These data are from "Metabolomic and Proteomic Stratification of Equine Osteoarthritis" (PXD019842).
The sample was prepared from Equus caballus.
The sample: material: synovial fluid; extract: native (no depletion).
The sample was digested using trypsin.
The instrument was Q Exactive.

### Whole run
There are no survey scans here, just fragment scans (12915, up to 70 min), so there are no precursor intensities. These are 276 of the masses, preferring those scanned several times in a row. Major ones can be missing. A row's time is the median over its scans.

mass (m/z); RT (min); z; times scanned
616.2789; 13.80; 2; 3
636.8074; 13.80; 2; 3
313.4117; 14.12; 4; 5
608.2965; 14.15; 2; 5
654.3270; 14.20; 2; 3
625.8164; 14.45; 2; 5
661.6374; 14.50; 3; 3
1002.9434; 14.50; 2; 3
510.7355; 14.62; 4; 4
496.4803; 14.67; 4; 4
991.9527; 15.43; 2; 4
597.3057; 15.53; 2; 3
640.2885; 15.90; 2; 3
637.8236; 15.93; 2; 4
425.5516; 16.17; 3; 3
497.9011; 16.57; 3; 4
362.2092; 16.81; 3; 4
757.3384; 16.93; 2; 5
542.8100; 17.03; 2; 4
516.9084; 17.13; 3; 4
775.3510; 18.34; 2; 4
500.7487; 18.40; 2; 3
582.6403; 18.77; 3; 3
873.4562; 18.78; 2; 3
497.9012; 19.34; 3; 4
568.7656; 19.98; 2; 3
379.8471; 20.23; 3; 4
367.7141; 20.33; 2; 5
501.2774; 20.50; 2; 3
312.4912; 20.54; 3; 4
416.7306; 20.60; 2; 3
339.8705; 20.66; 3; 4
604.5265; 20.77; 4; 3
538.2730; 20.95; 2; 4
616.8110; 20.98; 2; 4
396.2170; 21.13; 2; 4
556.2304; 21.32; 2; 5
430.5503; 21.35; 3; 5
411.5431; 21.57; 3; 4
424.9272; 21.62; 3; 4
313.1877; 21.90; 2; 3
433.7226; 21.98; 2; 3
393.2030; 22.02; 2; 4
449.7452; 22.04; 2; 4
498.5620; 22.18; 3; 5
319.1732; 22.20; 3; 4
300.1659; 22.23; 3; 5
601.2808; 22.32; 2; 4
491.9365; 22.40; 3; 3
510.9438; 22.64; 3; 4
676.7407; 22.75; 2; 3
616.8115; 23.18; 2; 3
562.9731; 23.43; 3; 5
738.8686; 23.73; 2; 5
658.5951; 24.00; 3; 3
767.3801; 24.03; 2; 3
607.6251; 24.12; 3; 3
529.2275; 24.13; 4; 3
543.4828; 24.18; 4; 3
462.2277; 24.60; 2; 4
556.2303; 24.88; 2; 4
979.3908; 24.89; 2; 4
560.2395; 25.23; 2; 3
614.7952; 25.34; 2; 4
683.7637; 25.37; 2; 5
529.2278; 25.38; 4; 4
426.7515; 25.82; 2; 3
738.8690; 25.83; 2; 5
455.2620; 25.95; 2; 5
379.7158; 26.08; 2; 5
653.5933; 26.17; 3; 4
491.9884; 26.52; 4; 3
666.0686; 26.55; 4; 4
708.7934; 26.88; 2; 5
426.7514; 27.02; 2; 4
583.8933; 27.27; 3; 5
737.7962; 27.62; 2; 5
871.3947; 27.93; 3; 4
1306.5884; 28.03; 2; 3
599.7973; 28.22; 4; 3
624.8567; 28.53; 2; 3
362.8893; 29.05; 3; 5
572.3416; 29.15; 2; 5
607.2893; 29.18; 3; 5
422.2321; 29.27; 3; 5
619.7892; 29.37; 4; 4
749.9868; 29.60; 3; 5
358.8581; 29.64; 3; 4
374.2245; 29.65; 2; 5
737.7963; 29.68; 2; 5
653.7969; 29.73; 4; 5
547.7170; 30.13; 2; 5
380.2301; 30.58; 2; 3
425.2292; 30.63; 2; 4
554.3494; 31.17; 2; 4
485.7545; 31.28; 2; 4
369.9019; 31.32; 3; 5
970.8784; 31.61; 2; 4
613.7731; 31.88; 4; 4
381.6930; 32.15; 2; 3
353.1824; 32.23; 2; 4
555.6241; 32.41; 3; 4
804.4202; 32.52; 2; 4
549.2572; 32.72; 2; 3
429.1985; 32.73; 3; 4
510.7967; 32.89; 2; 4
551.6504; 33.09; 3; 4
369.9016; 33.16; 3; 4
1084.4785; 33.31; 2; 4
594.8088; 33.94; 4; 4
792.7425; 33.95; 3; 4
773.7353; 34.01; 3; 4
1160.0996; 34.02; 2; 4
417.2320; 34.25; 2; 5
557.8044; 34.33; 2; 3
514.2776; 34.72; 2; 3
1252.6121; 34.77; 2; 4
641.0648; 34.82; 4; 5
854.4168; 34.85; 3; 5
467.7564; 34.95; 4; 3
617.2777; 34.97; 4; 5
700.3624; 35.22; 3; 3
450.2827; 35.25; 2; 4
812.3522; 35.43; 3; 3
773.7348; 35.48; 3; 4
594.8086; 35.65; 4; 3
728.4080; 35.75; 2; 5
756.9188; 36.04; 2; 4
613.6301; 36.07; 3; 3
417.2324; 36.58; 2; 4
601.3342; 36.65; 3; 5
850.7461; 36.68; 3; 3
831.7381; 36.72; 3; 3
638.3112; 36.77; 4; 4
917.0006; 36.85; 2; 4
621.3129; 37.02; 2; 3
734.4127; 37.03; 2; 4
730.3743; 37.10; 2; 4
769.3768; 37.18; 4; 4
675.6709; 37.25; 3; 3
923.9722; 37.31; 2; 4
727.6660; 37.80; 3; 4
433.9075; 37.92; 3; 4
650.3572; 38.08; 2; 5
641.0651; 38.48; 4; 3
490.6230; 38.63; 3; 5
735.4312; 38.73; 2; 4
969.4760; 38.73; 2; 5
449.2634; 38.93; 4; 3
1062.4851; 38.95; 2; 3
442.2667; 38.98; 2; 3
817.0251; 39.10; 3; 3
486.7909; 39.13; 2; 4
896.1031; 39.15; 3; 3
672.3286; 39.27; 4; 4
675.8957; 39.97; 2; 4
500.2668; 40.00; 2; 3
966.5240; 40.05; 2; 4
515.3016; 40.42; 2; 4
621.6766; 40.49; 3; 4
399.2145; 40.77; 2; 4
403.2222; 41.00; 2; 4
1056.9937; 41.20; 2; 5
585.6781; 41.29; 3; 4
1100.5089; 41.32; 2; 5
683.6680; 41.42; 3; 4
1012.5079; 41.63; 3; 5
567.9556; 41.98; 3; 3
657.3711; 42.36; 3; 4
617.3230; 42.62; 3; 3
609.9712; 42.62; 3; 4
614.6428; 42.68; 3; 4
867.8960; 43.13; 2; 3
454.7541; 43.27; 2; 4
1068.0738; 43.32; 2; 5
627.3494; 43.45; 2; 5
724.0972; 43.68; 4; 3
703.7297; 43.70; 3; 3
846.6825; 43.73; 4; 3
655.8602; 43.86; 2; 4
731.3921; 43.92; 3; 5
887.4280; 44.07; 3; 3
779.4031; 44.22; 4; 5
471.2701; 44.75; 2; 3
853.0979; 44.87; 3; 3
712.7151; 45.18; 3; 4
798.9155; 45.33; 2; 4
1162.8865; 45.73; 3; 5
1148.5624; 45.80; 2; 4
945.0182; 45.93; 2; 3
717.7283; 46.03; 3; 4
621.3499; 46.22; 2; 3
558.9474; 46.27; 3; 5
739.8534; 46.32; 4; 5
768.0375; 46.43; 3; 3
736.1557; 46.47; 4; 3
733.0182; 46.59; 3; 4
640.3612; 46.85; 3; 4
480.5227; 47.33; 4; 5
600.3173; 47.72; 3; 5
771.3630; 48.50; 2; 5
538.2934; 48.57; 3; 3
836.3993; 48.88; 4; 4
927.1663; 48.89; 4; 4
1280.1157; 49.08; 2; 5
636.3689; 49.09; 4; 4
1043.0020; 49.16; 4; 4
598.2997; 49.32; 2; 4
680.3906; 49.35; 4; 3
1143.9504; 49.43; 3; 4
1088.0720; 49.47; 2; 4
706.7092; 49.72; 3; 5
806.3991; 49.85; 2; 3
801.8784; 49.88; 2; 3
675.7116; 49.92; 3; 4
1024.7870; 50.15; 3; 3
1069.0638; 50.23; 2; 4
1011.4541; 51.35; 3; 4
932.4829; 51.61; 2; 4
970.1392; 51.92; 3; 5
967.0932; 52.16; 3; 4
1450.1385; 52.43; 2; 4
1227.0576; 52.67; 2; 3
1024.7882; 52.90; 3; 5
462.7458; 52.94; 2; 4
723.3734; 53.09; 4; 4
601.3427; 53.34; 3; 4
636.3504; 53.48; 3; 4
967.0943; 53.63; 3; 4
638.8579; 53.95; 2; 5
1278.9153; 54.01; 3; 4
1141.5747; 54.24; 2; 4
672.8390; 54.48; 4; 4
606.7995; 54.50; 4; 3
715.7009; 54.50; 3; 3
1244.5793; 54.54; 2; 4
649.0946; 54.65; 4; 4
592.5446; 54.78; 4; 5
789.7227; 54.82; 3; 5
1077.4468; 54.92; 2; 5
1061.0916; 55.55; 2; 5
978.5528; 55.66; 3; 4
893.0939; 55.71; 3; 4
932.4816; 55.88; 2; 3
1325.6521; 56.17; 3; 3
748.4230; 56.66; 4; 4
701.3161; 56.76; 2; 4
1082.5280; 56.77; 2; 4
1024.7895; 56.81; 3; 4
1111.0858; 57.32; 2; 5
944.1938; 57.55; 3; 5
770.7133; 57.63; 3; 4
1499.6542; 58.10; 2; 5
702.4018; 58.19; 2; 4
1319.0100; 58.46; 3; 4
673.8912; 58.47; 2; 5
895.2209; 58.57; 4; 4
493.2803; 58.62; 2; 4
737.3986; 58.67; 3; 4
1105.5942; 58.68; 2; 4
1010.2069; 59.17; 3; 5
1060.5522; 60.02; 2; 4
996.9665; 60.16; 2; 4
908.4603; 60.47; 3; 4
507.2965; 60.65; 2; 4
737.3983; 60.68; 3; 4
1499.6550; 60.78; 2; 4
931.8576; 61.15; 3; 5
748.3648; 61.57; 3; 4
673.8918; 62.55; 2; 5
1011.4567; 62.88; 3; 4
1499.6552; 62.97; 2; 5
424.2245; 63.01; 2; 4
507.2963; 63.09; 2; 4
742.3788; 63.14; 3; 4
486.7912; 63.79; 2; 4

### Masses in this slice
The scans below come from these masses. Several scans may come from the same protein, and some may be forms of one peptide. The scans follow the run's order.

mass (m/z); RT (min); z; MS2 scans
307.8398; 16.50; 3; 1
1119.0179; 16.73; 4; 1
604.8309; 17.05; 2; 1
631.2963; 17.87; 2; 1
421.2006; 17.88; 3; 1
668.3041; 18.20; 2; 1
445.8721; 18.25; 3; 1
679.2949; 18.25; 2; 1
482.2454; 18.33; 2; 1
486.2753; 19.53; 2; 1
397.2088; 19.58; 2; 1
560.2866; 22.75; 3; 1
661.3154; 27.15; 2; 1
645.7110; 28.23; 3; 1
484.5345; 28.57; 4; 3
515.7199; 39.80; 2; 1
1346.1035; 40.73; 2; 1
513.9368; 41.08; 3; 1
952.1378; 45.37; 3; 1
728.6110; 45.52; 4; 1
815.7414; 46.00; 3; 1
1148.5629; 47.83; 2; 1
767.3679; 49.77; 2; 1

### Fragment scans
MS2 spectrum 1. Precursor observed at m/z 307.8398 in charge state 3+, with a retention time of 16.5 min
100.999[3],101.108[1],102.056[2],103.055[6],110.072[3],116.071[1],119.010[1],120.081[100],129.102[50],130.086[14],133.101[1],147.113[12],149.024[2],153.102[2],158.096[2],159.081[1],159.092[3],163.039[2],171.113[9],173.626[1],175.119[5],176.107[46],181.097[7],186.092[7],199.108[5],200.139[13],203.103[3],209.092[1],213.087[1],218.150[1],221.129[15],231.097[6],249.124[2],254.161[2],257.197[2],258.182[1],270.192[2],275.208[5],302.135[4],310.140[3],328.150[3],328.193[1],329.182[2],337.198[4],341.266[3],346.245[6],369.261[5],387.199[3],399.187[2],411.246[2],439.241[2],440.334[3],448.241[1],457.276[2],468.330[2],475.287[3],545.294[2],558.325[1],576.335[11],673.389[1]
Proposed peptides:
  FTPTEAKK, 99%
Explained peaks:
ion	m/z
immonium F	120.081
y1-H2O	129.102
a2	221.129
y1-NH3	130.086
AK internal	200.139
y1	147.113
y5	576.335
TP-CO internal	171.113
TP-H2O internal	181.097
y3	346.245
TE internal	231.097
y2	275.208
TP internal	199.108
y6(2+)	337.198
TEA internal	302.135
y4	475.287
PTE-H2O internal	310.140
TE-CO internal	203.103
PTE internal	328.150
y4-H2O	457.276
y2-H2O	257.197
PTEA internal	399.187
b2	249.124
immonium E	102.056
EAK internal	329.182
y3(2+)	173.626
y5-H2O	558.325
y6-H2O(2+)	328.193
immonium K	101.108
y6	673.389
TE-H2O internal	213.087
y2-NH3	258.182

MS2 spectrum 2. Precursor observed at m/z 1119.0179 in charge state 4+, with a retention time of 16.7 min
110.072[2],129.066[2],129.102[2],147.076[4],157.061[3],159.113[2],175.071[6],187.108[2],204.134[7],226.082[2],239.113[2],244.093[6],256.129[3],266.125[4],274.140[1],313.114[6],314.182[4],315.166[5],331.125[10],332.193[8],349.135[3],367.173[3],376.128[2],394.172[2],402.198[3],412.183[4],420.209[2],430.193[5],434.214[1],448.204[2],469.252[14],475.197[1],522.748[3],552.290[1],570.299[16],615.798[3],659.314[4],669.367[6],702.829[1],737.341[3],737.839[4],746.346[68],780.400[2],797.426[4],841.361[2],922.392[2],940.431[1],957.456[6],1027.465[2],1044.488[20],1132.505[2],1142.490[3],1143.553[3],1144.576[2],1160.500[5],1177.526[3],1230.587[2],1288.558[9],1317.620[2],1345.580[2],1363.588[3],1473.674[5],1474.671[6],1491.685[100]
Proposed peptides: not identified

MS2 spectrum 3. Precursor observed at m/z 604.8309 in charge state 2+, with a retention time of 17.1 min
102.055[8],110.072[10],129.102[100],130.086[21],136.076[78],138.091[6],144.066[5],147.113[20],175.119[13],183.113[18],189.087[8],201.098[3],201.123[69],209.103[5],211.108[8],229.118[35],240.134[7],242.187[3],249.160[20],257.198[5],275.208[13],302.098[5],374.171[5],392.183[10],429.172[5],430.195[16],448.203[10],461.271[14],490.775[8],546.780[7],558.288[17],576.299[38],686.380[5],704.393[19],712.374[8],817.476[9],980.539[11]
Proposed peptides:
  EVYIKN[+0.9840]GEKK, 99%
Explained peaks:
ion	m/z
y1-H2O	129.102
immonium Y	136.076
a2	201.123
y5	576.299
b2	229.118
y1-NH3	130.086
y1	147.113
y6	704.393
y5-H2O	558.288
KN[+0.9840]GE internal	430.195
y4	461.271
y2	275.208
y8	980.539
b3	392.183
y7	817.476
a1	102.055
y8(2+)	490.775
b2-H2O	211.108
N[+0.9840]GE internal	302.098
y6-H2O	686.380
b3-H2O	374.171
y2-H2O	257.198
IK internal	242.187

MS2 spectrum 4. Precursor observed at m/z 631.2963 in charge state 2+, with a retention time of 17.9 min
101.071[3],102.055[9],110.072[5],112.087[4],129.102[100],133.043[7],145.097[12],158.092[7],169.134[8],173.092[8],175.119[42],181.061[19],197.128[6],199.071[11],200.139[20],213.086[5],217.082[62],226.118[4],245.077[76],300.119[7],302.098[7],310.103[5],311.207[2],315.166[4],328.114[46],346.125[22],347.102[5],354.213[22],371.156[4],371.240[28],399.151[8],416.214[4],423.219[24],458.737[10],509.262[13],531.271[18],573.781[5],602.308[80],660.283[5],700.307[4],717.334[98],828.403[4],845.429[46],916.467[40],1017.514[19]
Proposed peptides:
  DETAKDAC[+57.0215]PVR, 99%
Explained peaks:
ion	m/z
y6	717.334
y5	602.308
b2	245.077
a2	217.082
b3-H2O	328.114
y7	845.429
y1	175.119
y8	916.467
y3	371.240
y7(2+)	423.219
y3-NH3	354.213
b3	346.125
AK internal	200.139
y9	1017.514
y4	531.271
y9(2+)	509.262
TA-CO internal	145.097
y8(2+)	458.737
immonium E	102.055
TA internal	173.092
b4-H2O	399.151
PV-CO internal	169.134
immonium C(cam)	133.043
y1-NH3	158.092
PV internal	197.128
b6	660.283
y10(2+)	573.781
DAC[+57.0215] internal	347.102
immonium R-NH3	112.087
AKD internal	315.166
TAKD internal	416.214
y6-NH3	700.307
y7-NH3	828.403

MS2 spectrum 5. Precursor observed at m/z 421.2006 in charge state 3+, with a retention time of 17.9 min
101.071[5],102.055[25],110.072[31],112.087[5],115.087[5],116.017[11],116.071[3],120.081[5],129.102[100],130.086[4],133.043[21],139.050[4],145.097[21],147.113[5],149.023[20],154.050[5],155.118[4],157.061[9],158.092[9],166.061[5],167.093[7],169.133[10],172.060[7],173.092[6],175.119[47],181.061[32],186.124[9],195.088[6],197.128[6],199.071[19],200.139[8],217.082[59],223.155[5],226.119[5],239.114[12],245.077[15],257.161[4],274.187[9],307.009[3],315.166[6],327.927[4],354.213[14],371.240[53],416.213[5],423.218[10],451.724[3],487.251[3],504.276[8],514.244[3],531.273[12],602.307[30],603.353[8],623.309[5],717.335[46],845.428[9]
The same neutral mass as scan 4, in a different charge state and at about the same time. The peaks in common include scan 4's b2, y1, y3, y4, y5, y6, y7 and y7(2+).
Proposed peptides:
  DETAKDAC[+57.0215]PVR, 99%
Explained peaks:
ion	m/z
a2	217.082
y3	371.240
y1	175.119
y6	717.335
y5	602.307
immonium E	102.055
immonium C(cam)	133.043
TA-CO internal	145.097
b2	245.077
y3-NH3	354.213
y4	531.273
PV-CO internal	169.133
y7(2+)	423.218
y7	845.428
y2	274.187
y1-NH3	158.092
y3(2+)	186.124
AK internal	200.139
AKD internal	315.166
PV internal	197.128
TA internal	173.092
immonium R-NH3	112.087
TAKD internal	416.213
y2-NH3	257.161
y4-NH3	514.244

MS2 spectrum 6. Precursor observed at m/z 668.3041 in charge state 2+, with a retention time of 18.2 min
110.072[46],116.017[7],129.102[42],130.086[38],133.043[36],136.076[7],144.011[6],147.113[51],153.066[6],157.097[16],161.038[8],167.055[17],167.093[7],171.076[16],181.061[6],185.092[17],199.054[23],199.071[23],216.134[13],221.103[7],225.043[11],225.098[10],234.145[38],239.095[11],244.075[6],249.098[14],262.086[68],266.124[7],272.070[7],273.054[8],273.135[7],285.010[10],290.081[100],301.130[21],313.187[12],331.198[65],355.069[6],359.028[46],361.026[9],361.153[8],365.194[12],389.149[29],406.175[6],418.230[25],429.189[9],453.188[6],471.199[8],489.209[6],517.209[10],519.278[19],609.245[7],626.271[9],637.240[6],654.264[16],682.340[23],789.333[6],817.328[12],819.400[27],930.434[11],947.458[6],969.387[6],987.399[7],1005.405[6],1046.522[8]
Proposed peptides:
  C[+57.0215]EVQHYTSPSK, 99%
Explained peaks:
ion	m/z
b2	290.081
a2	262.086
y3	331.198
y1	147.113
immonium H	110.072
y1-H2O	129.102
y1-NH3	130.086
y2	234.145
a1	133.043
b3	389.149
y7	819.400
y4	418.230
y6	682.340
HY internal	301.130
y5	519.278
SP internal	185.092
b5	654.264
SP-CO internal	157.097
y2-H2O	216.134
y3-H2O	313.187
VQH internal	365.194
b6	817.328
y8-NH3	930.434
b4	517.209
a5	626.271
QHY internal	429.189
y9	1046.522
a3	361.153
QH internal	266.124
immonium Y	136.076
HY-CO internal	273.135
b2-H2O	272.070
b8-H2O	987.399
a6	789.333
y8	947.458
b8	1005.405
a4	489.209
b5-NH3	637.240

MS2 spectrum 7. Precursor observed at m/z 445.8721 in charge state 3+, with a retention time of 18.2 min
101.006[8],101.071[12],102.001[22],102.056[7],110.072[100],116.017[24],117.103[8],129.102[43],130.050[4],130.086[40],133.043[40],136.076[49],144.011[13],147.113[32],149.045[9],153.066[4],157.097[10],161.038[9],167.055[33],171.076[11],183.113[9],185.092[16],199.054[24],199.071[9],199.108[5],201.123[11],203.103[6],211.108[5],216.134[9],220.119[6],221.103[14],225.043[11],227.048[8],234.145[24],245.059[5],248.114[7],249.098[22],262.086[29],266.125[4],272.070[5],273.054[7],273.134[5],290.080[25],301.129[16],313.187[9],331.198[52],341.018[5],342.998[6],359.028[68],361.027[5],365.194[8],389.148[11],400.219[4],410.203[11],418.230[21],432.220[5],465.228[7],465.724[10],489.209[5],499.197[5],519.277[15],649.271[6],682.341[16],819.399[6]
The same neutral mass as scan 6, at another charge and at about the same time. Shared peaks include scan 6's b3, y1, y2, y3, y4, y5, y6 and y7.
Proposed peptides:
  C[+57.0215]EVQHYTSPSK, 99%
Explained peaks:
ion	m/z
immonium H	110.072
y3	331.198
immonium Y	136.076
y1-H2O	129.102
y1-NH3	130.086
a1	133.043
y1	147.113
a2	262.086
b2	290.080
y2	234.145
y4	418.230
y6	682.341
SP internal	185.092
HY internal	301.129
y5	519.277
immonium Q	101.071
y7(2+)	410.203
b3	389.148
y3-H2O(2+)	157.097
y8-NH3(2+)	465.724
y3-H2O	313.187
y2-H2O	216.134
VQH internal	365.194
y8-H2O(2+)	465.228
immonium E	102.056
y7	819.399
b2-H2O	272.070
HY-CO internal	273.134
b4-H2O	499.197
HYTS internal	489.209
QH internal	266.125
y4-H2O	400.219

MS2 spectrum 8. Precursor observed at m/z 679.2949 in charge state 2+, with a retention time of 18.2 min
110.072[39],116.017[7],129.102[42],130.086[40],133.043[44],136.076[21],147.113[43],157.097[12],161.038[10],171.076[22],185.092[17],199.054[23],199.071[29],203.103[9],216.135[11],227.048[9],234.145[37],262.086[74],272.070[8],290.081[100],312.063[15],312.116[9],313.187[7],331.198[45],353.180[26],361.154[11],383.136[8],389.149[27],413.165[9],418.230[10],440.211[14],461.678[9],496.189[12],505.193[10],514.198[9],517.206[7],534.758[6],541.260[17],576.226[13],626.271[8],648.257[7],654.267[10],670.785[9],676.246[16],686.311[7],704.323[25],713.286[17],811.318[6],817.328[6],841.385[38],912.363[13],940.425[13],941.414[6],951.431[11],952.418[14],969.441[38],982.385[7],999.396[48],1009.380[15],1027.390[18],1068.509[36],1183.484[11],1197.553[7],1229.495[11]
Proposed peptides: no reliable match

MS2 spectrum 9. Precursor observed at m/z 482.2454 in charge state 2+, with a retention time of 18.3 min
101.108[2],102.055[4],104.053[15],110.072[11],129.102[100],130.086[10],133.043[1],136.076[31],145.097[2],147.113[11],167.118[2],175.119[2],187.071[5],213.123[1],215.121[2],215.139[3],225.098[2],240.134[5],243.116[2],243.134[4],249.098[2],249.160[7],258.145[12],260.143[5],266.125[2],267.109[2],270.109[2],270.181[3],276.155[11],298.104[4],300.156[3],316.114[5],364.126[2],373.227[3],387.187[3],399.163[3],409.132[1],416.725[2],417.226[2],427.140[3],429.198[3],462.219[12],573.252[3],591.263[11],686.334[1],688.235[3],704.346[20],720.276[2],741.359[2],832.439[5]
Proposed peptides:
  MKLEGEEK, 99%
Explained peaks:
ion	m/z
y1-H2O	129.102
y6	704.346
immonium M	104.053
y4	462.219
y2-H2O	258.145
y2	276.155
y1	147.113
y5	591.263
y1-NH3	130.086
EGE internal	316.114
b2	260.143
y7	832.439
immonium E	102.055
EGE-H2O internal	298.104
y3-H2O	387.187
LEGE internal	429.198
LEG internal	300.156
b3	373.227
y5-H2O	573.252
b2-NH3	243.116
y7(2+)	416.725
immonium K	101.108
y6-H2O	686.334

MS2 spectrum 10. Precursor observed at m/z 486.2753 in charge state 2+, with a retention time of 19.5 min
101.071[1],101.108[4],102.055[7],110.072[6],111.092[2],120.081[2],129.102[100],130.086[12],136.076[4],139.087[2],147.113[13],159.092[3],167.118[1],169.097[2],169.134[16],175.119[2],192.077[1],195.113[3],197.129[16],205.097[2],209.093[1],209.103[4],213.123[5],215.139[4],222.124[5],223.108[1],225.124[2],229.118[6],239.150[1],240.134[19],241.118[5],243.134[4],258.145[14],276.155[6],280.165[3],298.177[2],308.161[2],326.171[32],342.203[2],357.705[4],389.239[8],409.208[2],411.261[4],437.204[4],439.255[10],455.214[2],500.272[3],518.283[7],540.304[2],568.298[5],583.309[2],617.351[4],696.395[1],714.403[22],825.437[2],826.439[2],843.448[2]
Proposed peptides:
  KQ[+0.9840]PVEIEK, 99%
Explained peaks:
ion	m/z
y1-H2O	129.102
Q[+0.9840]PV internal	326.171
y6	714.403
b2-H2O	240.134
b2	258.145
y1	147.113
y1-NH3	130.086
PVEI internal	439.255
y3	389.239
immonium E	102.055
y4	518.283
y2	276.155
b2-NH3	241.118
PVEIE internal	568.298
y5	617.351
y6(2+)	357.705
a1	101.108
y4-H2O	500.272
Q[+0.9840]PVE internal	455.214
b7	825.437
y7	843.448
b5	583.309
VEI internal	342.203
b6	696.395

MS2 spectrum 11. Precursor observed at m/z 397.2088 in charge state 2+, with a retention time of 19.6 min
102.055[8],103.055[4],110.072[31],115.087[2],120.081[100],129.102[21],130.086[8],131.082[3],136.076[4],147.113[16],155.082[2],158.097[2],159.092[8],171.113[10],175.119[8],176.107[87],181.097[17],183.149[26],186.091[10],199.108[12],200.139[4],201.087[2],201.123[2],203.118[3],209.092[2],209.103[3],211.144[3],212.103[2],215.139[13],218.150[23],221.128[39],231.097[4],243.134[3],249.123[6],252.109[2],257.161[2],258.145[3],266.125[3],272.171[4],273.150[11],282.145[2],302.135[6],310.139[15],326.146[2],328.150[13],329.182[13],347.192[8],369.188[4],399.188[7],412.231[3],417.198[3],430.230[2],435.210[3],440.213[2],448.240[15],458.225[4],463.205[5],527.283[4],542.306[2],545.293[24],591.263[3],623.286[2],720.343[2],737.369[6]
Against scan 1, the neutral mass is about 128.09 Da lighter. The peaks in common include scan 1's b2 and y1. Shifted by that mass, divided by the ion's charge: scan 1's y3 to 218.150 (y2 here), y4 to 347.192 (y3 here), y5 to 448.240 (y4 here), y6 to 545.293 (y5 here), y6(2+) to 273.150 (y5(2+) here).
Proposed peptides:
  FTPTEAK, 98%
Explained peaks:
ion	m/z
immonium F	120.081
a2	221.128
y5	545.293
y2	218.150
y1-H2O	129.102
TP-H2O internal	181.097
y1	147.113
y4	448.240
PTE-H2O internal	310.139
PTE internal	328.150
y3-H2O	329.182
TP internal	199.108
y5(2+)	273.150
TP-CO internal	171.113
y3	347.192
y1-NH3	130.086
immonium E	102.055
PTEA internal	399.188
b2	249.123
TEA internal	302.135
TE internal	231.097
y5-H2O	527.283
y2-H2O	200.139
y2-NH3	201.123
y4-H2O	430.230
EA internal	201.087

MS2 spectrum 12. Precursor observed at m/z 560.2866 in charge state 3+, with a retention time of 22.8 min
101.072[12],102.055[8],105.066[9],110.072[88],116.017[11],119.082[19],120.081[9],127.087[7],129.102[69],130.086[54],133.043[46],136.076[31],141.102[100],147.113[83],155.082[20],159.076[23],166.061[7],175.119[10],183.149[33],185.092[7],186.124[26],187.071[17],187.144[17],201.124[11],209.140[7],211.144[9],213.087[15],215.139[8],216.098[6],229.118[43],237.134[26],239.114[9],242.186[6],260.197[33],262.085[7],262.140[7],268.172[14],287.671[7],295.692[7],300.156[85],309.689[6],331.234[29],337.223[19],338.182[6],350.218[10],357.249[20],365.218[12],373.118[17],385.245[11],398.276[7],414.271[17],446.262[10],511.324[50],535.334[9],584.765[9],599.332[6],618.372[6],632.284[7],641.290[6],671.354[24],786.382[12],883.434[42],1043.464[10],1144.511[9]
Proposed peptides:
  [+57.0215]-KIVHTC[+57.0215]PDC[+57.0215]PGPIK, 65%
  K[+57.0215]IVHTC[+57.0215]PDC[+57.0215]PGPIK, 10%
Localization is not certain.
Explained peaks (first sequence):
ion	m/z
b2-H2O(2+)	141.102
immonium H	110.072
y1	147.113
y1-H2O	129.102
y1-NH3	130.086
y5	511.324
immonium C(cam)	133.043
y8	883.434
y2	260.197
PI-CO internal	183.149
b1	186.124
VH internal	237.134
y6	671.354
PG internal	155.082
y3	357.249
y4	414.271
C[+57.0215]PD internal	373.118
PD internal	213.087
b4(2+)	268.172
y7	786.382
PGPI internal	365.218
IVH internal	350.218
y9	1043.464
b4	535.334
HT internal	239.114
b9(2+)	584.765
PI internal	211.144
y10	1144.511
TC[+57.0215] internal	262.085
y11-H2O(2+)	632.284
PG-CO internal	127.087
PD-CO internal	185.092
VH-CO internal	209.140
b3	398.276
b5-H2O	618.372
y11(2+)	641.290
y2-H2O	242.186
b5-H2O(2+)	309.689
VHT internal	338.182

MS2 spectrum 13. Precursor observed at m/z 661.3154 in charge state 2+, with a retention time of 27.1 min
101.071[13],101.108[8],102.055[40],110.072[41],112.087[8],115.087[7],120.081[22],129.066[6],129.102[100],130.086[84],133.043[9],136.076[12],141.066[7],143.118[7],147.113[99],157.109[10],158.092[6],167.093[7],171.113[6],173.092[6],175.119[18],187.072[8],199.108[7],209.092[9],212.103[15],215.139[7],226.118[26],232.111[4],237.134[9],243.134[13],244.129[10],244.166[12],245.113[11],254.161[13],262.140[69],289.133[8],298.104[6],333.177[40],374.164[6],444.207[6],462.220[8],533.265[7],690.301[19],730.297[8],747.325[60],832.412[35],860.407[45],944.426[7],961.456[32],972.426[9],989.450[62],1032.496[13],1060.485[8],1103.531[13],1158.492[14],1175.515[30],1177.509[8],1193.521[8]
Proposed peptides:
  RPC[+57.0215]FEGLEADK, 99%
Explained peaks:
ion	m/z
y1-H2O	129.102
y1	147.113
y1-NH3	130.086
y2	262.140
b8	989.450
b6	747.325
b7	860.407
immonium E	102.055
y3	333.177
a7	832.412
a8	961.456
b10	1175.515
immonium F	120.081
b5	690.301
b10-NH3	1158.492
LE internal	243.134
b2	254.161
a9	1032.496
y2-NH3	245.113
y2-H2O	244.129
b8-NH3	972.426
b2-NH3	237.134
immonium C(cam)	133.043
b6-NH3	730.297
EG internal	187.072
immonium R-NH3	112.087
b9	1060.485
immonium K	101.108
y4	462.220
LE-CO internal	215.139
GL-CO internal	143.118
GL internal	171.113
b6(2+)	374.164
y4-H2O	444.207

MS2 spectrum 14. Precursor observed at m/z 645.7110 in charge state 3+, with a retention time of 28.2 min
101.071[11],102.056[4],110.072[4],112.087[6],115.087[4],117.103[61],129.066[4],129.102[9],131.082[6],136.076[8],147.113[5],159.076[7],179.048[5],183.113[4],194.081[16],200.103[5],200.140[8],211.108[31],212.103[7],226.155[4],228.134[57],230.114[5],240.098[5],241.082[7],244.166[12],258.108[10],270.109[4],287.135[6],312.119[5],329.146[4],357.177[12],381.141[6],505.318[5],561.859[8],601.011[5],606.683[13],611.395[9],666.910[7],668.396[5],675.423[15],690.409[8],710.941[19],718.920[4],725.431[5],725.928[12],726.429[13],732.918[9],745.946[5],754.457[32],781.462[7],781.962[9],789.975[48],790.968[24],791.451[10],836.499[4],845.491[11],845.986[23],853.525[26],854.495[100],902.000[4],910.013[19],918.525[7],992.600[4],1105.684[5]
Proposed peptides:
  VQEASAQVLRPGVSLRPK, 99%
Explained peaks:
ion	m/z
y16(2+)	854.495
b2	228.134
y15(2+)	789.975
y14(2+)	754.457
b2-NH3	211.108
y8	853.525
y16-NH3(2+)	845.986
y17-NH3(2+)	910.013
y13(2+)	710.941
y12(2+)	675.423
y2	244.166
b3	357.177
immonium Q	101.071
y16-H2O(2+)	845.491
QE internal	258.108
y11(2+)	611.395
y1-H2O	129.102
y15-NH3(2+) M+1	781.962
a2	200.140
y10(2+)	561.859
ASA-H2O internal	212.103
y17(2+)	918.525
y15-NH3(2+)	781.462
AS internal	159.076
y12-NH3(2+)	666.910
immonium R-NH3	112.087
SAQ internal	287.135
AS-CO internal	131.082
ASA internal	230.114
QE-H2O internal	240.098
y14-NH3(2+)	745.946
y10-NH3	1105.684
AQ internal	200.103
y1	147.113
y9(2+)	505.318
immonium E	102.056
QEA internal	329.146
y9-NH3	992.600
y2-H2O	226.155
y8-NH3	836.499

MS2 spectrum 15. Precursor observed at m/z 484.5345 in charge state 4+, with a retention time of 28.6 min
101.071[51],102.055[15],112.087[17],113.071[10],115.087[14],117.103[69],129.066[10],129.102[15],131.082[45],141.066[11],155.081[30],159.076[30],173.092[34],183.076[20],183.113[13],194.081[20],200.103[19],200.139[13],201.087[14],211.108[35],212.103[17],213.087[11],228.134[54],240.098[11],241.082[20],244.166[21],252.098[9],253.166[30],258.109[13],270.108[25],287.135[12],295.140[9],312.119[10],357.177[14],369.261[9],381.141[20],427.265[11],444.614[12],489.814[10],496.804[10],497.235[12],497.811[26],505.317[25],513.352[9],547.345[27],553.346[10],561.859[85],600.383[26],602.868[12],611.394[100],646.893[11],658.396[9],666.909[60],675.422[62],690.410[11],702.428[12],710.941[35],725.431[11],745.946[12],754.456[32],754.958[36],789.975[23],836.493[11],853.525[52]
Same neutral mass as scan 14, at another charge and at about the same time. Recurring here: scan 14's y8, y9(2+), y10(2+), y11(2+), y12(2+), y13(2+), y14(2+) and y15(2+).
Proposed peptides:
  VQEASAQVLRPGVSLRPK, 99%
Explained peaks:
ion	m/z
y11(2+)	611.394
y10(2+)	561.859
y12(2+)	675.422
y12-NH3(2+)	666.909
b2	228.134
y8	853.525
immonium Q	101.071
AS-CO internal	131.082
y14(2+) M+1	754.958
y13(2+)	710.941
b2-NH3	211.108
EA-CO internal	173.092
y14(2+)	754.456
AS internal	159.076
PG internal	155.081
y5	600.383
y9(2+)	505.317
y15(2+)	789.975
y2	244.166
EA-H2O internal	183.076
AQ internal	200.103
immonium R-NH3	112.087
y1-H2O	129.102
immonium E	102.055
b3	357.177
EA internal	201.087
QE internal	258.109
a2	200.139
y14-NH3(2+)	745.946
SAQ internal	287.135
b5-H2O	497.235
y13-NH3(2+)	702.428
y8-NH3	836.493
AS-H2O internal	141.066
QE-H2O internal	240.098
y8(2+)	427.265
y9-NH3(2+)	496.804
y10-NH3(2+)	553.346
VLR internal	369.261
y4	513.352

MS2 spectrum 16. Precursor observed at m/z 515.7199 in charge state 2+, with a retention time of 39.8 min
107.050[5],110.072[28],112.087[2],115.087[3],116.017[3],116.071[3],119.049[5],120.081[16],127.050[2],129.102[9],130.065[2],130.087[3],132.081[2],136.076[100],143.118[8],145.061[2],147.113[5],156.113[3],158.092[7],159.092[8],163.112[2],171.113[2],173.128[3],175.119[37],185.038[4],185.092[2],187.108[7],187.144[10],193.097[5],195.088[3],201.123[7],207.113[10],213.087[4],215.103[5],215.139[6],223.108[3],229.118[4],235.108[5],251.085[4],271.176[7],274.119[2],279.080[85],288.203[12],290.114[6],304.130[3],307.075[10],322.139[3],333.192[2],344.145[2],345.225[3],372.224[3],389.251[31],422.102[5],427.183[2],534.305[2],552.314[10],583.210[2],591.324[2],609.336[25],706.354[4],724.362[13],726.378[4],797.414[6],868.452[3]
Proposed peptides:
  C[+39.9949]YDGYTLR, 75%
Explained peaks:
ion	m/z
immonium Y	136.076
a2	279.080
y1	175.119
y3	389.251
y5	609.336
y6	724.362
y2	288.203
y4	552.314
b2	307.075
TL-CO internal	187.144
y1-NH3	158.092
y2-NH3	271.176
TL internal	215.139
b3	422.102
y6-H2O	706.354
a1	116.017
GYT internal	322.139
y3-NH3	372.224
GYT-H2O internal	304.130
y5-H2O	591.324
immonium R-NH3	112.087
y4-H2O	534.305

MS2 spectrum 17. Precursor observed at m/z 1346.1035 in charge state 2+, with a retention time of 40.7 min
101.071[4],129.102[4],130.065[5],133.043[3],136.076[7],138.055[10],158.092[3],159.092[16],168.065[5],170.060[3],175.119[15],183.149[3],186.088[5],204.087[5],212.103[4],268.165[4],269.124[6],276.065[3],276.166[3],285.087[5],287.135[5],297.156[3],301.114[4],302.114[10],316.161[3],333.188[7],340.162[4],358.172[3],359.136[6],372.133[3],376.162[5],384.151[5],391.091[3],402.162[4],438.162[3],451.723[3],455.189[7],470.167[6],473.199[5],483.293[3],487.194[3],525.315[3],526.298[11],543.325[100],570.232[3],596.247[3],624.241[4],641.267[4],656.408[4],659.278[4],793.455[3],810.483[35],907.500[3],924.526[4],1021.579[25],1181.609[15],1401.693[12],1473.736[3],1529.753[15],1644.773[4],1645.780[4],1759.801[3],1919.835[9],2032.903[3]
Proposed peptides:
  WDGQTAIC[+57.0215]DDGAGYC[+57.0215]PNPGIPLGTR, 99%
Explained peaks:
ion	m/z
y5	543.325
y8	810.483
y10	1021.579
immonium W	159.092
y15	1529.753
y11	1181.609
y1	175.119
y13	1401.693
y5-NH3	526.298
b2	302.114
y18	1919.835
y3	333.188
immonium Y	136.076
b4-NH3	470.167
NPG internal	269.124
b3	359.136
GQ internal	186.088
GQT internal	287.135
immonium Q	101.071
DGQ internal	301.114
PN internal	212.103
PGI internal	268.165
y16 M+1	1645.780
y9	924.526
DGQT internal	402.162
y16	1644.773
y6	656.408
b6-H2O	641.267
b6	659.278
GQTA internal	358.172
b4	487.194
y3-NH3	316.161
C[+57.0215]DD internal	391.091
y5-H2O	525.315
immonium C(cam)	133.043
y8-NH3	793.455
y17	1759.801
y2	276.166
C[+57.0215]D internal	276.065
y1-NH3	158.092
C[+57.0215]PN internal	372.133
y9-NH3	907.500
b5-H2O	570.232

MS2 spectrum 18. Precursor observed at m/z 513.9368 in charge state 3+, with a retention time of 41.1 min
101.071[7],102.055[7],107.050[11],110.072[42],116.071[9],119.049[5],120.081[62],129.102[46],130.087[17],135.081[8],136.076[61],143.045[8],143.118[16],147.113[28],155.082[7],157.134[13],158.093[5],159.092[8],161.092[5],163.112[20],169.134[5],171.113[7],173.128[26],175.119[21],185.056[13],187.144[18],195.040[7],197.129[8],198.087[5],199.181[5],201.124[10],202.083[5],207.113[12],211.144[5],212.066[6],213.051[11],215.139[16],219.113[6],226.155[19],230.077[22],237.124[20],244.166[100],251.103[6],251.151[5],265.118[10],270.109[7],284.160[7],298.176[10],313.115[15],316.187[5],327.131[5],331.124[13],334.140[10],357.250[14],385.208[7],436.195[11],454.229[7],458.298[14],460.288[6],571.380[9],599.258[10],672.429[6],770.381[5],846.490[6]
Proposed peptides:
  DNTYSLSSTLTLPK, 99%
Explained peaks:
ion	m/z
y2	244.166
immonium Y	136.076
y1-H2O	129.102
y1	147.113
b2	230.077
y2-H2O	226.155
y1-NH3	130.087
b3-H2O	313.115
y3	357.250
y4	458.298
b3	331.124
b2-NH3	213.051
TLT-H2O internal	298.176
y5	571.380
b2-H2O	212.066
y6	672.429
y8	846.490
a2	202.083
TLT internal	316.187

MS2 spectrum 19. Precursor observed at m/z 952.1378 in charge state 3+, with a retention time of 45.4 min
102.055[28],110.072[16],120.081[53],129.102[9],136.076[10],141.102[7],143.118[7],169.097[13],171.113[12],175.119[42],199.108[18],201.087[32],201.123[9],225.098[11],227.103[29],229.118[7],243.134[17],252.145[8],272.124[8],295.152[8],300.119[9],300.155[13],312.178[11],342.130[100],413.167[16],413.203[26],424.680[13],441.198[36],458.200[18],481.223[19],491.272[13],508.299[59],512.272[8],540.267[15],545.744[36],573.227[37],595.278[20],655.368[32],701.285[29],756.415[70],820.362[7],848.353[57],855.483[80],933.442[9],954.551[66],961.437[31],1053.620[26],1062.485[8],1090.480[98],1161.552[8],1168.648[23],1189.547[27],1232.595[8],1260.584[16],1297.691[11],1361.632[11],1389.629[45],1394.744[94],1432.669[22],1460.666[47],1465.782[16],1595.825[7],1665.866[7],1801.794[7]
Proposed peptides:
  REGDDQFLEVAEAPEDVVVTFPVHR, 99%
Explained peaks:
ion	m/z
PED internal	342.130
b9	1090.480
y12	1394.744
y7	855.483
y6	756.415
y8	954.551
y4	508.299
b7	848.353
immonium F	120.081
b13	1460.666
b12	1389.629
y1	175.119
b5	573.227
PEDV internal	441.198
b9(2+)	545.744
y5	655.368
AE internal	201.087
b8	961.437
b6	701.285
PE internal	227.103
immonium E	102.055
b10	1189.547
y9	1053.620
y10	1168.648
a13	1432.669
b10(2+)	595.278
b8(2+)	481.223
b4	458.200
PE-CO internal	199.108
LE internal	243.134
immonium H	110.072
APED internal	413.167
b11	1260.584
y13	1465.782
PEDVV internal	540.267
b7(2+)	424.680
y4-NH3	491.272
AP internal	169.097
EVA internal	300.155
VA internal	171.113
y11	1297.691
a12	1361.632
y2	312.178
a8	933.442
VT internal	201.123
a9	1062.485
a10	1161.552
a11	1232.595
AEA internal	272.124
y2-NH3	295.152
VA-CO internal	143.118
y15	1665.866
a7	820.362
b16	1801.794
AP-CO internal	141.102
EV internal	229.118

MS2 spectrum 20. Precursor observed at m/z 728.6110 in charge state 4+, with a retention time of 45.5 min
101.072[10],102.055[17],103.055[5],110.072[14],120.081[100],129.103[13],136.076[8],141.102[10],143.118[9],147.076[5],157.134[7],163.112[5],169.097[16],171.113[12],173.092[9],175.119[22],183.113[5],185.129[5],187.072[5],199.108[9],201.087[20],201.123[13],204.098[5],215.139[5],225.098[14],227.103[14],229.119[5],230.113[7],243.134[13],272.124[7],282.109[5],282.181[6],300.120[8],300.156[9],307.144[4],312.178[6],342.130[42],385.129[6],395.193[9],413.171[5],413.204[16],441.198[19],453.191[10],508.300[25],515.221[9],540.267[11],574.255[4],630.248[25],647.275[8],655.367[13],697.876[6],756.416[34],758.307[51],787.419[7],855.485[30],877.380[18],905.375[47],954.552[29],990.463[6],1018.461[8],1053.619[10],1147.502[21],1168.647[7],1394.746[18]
Compared with scan 19, the neutral mass is about 57.02 Da heavier. The peaks in common include scan 19's y4, y5, y6, y7, y8, y9, y10 and y12. Moved by the same mass, divided by the ion's charge: scan 19's b4 to 515.221, b5 to 630.248, b6 to 758.307, b7 to 905.375, b7(2+) to 453.191.
Proposed peptides:
  [+57.0215]-REGDDQFLEVAEAPEDVVVTFPVHR, 50%
  RE[+57.0215]GDDQFLEVAEAPEDVVVTFPVHR, 15%
  REGD[+57.0215]DQFLEVAEAPEDVVVTFPVHR, 10%
Localization is not certain.
Explained peaks (first sequence):
ion	m/z
immonium F	120.081
b6	758.307
b7	905.375
PED internal	342.130
y6	756.416
y7	855.485
y8	954.552
y4	508.300
b5	630.248
y1	175.119
b9	1147.502
AE internal	201.087
PEDV internal	441.198
a7	877.380
y12	1394.746
immonium E	102.055
AP internal	169.097
PE internal	227.103
immonium H	110.072
y5	655.367
VT internal	201.123
LE internal	243.134
VA internal	171.113
PEDVV internal	540.267
AP-CO internal	141.102
y9	1053.619
immonium Q	101.072
b7(2+)	453.191
VA-CO internal	143.118
EVA internal	300.156
PE-CO internal	199.108
b4	515.221
AE-CO internal	173.092
b8	1018.461
AEA internal	272.124
y10	1168.647
a8	990.463
y2	312.178
y12(2+)	697.876
VT-H2O internal	183.113
EV internal	229.119
LE-CO internal	215.139
EG internal	187.072
b9(2+)	574.255

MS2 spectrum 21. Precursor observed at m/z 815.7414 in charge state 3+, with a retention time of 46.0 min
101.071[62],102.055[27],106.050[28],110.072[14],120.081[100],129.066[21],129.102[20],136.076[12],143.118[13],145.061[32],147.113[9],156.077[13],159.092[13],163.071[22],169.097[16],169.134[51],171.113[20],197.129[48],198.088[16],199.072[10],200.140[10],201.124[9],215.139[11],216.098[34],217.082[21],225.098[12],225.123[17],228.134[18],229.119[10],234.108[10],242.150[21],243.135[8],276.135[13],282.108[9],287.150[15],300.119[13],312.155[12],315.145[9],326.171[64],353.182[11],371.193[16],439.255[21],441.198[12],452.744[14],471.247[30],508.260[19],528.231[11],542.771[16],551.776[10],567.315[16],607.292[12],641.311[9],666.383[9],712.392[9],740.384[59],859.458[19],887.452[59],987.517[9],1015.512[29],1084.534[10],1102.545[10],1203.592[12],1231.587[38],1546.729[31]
Proposed peptides:
  [+57.0215]-AWRPTAFQSELSDPVELQVAGS, 90%
Explained peaks:
ion	m/z
immonium F	120.081
b5-H2O(2+)	326.171
a1	101.071
b6	740.384
b7	887.452
PV-CO internal	169.134
PV internal	197.129
b10	1231.587
y3-H2O	216.098
y2-H2O	145.061
b13	1546.729
b3	471.247
b8	1015.512
y1	106.050
immonium E	102.055
y2	163.071
SE internal	217.082
PVEL internal	439.255
LQ internal	242.150
b1	129.066
VA internal	171.113
b8(2+)	508.260
a7	859.458
QV internal	228.134
EL-H2O internal	225.123
b9-H2O(2+)	542.771
ELQ internal	371.193
PVELQ internal	567.315
a2	287.150
VA-CO internal	143.118
immonium W	159.092
FQ internal	276.135
SDP internal	300.119
b10-H2O(2+)	607.292
DPVE internal	441.198
a10	1203.592
DPV internal	312.155
EL-CO internal	215.139
ELQ-H2O internal	353.182
b9-H2O	1084.534
VE internal	229.119
SE-H2O internal	199.072
QV-CO internal	200.140
b9(2+)	551.776
y3	234.108
b9	1102.545
PVELQV internal	666.383
a8	987.517
SDP-H2O internal	282.108
b2	315.145
a6	712.392
LS internal	201.124
EL internal	243.135

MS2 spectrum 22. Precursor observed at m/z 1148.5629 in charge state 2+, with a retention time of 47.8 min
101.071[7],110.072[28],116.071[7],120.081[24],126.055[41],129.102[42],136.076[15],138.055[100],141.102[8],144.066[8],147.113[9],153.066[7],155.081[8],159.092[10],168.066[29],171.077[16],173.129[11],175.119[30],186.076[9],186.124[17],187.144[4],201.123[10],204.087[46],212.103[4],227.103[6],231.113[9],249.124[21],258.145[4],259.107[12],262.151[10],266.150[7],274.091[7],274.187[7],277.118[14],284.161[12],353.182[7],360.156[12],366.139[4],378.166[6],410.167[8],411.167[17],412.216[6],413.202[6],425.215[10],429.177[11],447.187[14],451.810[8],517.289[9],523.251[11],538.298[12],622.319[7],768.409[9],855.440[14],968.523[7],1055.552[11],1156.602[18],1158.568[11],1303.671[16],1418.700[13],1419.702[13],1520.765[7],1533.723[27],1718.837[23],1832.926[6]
Proposed peptides:
  EFTSLGKDDFTSLSMVLYSR, 99%
Explained peaks:
ion	m/z
y1	175.119
y13	1533.723
immonium F	120.081
y15	1718.837
a2	249.124
y10	1156.602
y11	1303.671
immonium Y	136.076
y7	855.440
b2	277.118
b4-H2O	447.187
y12 M+1	1419.702
y12	1418.700
b3-H2O	360.156
y4	538.298
b2-H2O	259.107
y9	1055.552
y2	262.151
y3	425.215
y6	768.409
y8	968.523
b3	378.166
SLG internal	258.145

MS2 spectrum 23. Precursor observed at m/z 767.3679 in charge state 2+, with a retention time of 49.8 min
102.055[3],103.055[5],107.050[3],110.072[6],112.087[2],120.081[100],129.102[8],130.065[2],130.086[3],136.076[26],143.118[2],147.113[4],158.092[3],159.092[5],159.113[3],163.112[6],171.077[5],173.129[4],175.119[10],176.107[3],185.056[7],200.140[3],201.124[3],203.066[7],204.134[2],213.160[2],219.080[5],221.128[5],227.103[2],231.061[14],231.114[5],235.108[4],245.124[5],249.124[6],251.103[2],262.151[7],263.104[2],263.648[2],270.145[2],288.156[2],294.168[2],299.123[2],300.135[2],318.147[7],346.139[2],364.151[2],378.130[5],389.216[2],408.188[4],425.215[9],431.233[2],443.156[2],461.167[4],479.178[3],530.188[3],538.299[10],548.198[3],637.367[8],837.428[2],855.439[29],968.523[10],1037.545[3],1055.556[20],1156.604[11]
Against scan 22, the neutral mass is about 762.39 Da lighter. Recurring here: scan 22's y1, y2, y3, y4, y7, y8, y9 and y10.
Proposed peptides:
  DDFTSLSMVLYSR, 99%
Explained peaks:
ion	m/z
immonium F	120.081
y7	855.439
immonium Y	136.076
y9	1055.556
b2	231.061
y10	1156.604
y8	968.523
y1	175.119
y4	538.299
y3	425.215
y5	637.367
y2	262.151
SMV internal	318.147
a2	203.066
FT internal	249.124
FT-H2O internal	231.114
b3	378.130
FT-CO internal	221.128
y2-NH3	245.124
SM internal	219.080
y3-NH3	408.188
b4-H2O	461.167
DF-CO internal	235.108
SL-CO internal	173.129
SL internal	201.124
y1-NH3	158.092
b4	479.178
b5-H2O	548.198
y9-H2O	1037.545
LSMV internal	431.233
SMV-H2O internal	300.135
immonium R-NH3	112.087
DF internal	263.104
DFT-H2O internal	346.139
SLS-H2O internal	270.145
VL internal	213.160
DFT internal	364.151
SLS internal	288.156
YS internal	251.103
y7-H2O	837.428

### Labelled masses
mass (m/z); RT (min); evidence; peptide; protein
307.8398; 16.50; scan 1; FTPTEAKK; C9
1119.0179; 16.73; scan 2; unassigned; -
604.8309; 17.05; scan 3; EVYIKN[+0.9840]GEKK; CFB
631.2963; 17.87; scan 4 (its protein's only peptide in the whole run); DETAKDAC[+57.0215]PVR; FAM185A (rests on one peptide)
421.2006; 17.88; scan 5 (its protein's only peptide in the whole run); DETAKDAC[+57.0215]PVR; FAM185A (rests on one peptide)
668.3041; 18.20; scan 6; C[+57.0215]EVQHYTSPSK; Ig-like domain-containing protein (H9GZV1)
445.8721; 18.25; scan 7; C[+57.0215]EVQHYTSPSK; Ig-like domain-containing protein (H9GZV1)
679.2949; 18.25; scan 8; unassigned; -
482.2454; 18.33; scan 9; MKLEGEEK; ITIH1
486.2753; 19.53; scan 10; KQ[+0.9840]PVEIEK; Haptoglobin (F6XWM5)
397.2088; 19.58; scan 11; FTPTEAK; C9
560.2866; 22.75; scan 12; [+57.0215]-KIVHTC[+57.0215]PDC[+57.0215]PGPIK (uncertain); FETUB, if the peptide is right
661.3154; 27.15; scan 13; RPC[+57.0215]FEGLEADK; AFM
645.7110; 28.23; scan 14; VQEASAQVLRPGVSLRPK; A1BG
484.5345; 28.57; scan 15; VQEASAQVLRPGVSLRPK; A1BG
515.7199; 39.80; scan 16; C[+39.9949]YDGYTLR (uncertain); CFB, if the peptide is right
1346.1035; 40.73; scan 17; WDGQTAIC[+57.0215]DDGAGYC[+57.0215]PNPGIPLGTR; CFB
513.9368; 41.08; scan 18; DNTYSLSSTLTLPK; Ig-like domain-containing protein (A0A3Q2LJM7)
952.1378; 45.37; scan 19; REGDDQFLEVAEAPEDVVVTFPVHR; A1BG
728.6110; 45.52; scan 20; [+57.0215]-REGDDQFLEVAEAPEDVVVTFPVHR (uncertain); A1BG, if the peptide is right
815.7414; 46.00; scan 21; [+57.0215]-AWRPTAFQSELSDPVELQVAGS; A1BG
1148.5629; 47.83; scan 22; EFTSLGKDDFTSLSMVLYSR; Vitamin D-binding protein (F6T0P6)
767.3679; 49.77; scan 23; DDFTSLSMVLYSR; Vitamin D-binding protein (F6T0P6)

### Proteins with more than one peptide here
- Scans 1 and 11: 2 peptides of Complement component C9 (C9, P48770). These scans cover residues 243-250 of its 547 residues.
- Scans 3 and 17: 2 peptides of Complement factor B (CFB, A0A3Q2IDD2). These scans cover residues 151-175 and 648-657 of its 768 residues. Scan 16 may belong here too.
- Scans 14, 15, 19 and 21: 3 peptides of Alpha-1-B glycoprotein (A1BG, F6VJR6). These scans cover residues 155-179, 217-234 and 485-506 of its 506 residues. Scan 20 may belong here too.
- Scans 22 and 23: 2 peptides of Vitamin D-binding protein (GC, F6T0P6). These scans cover residues 45-64 of its 488 residues.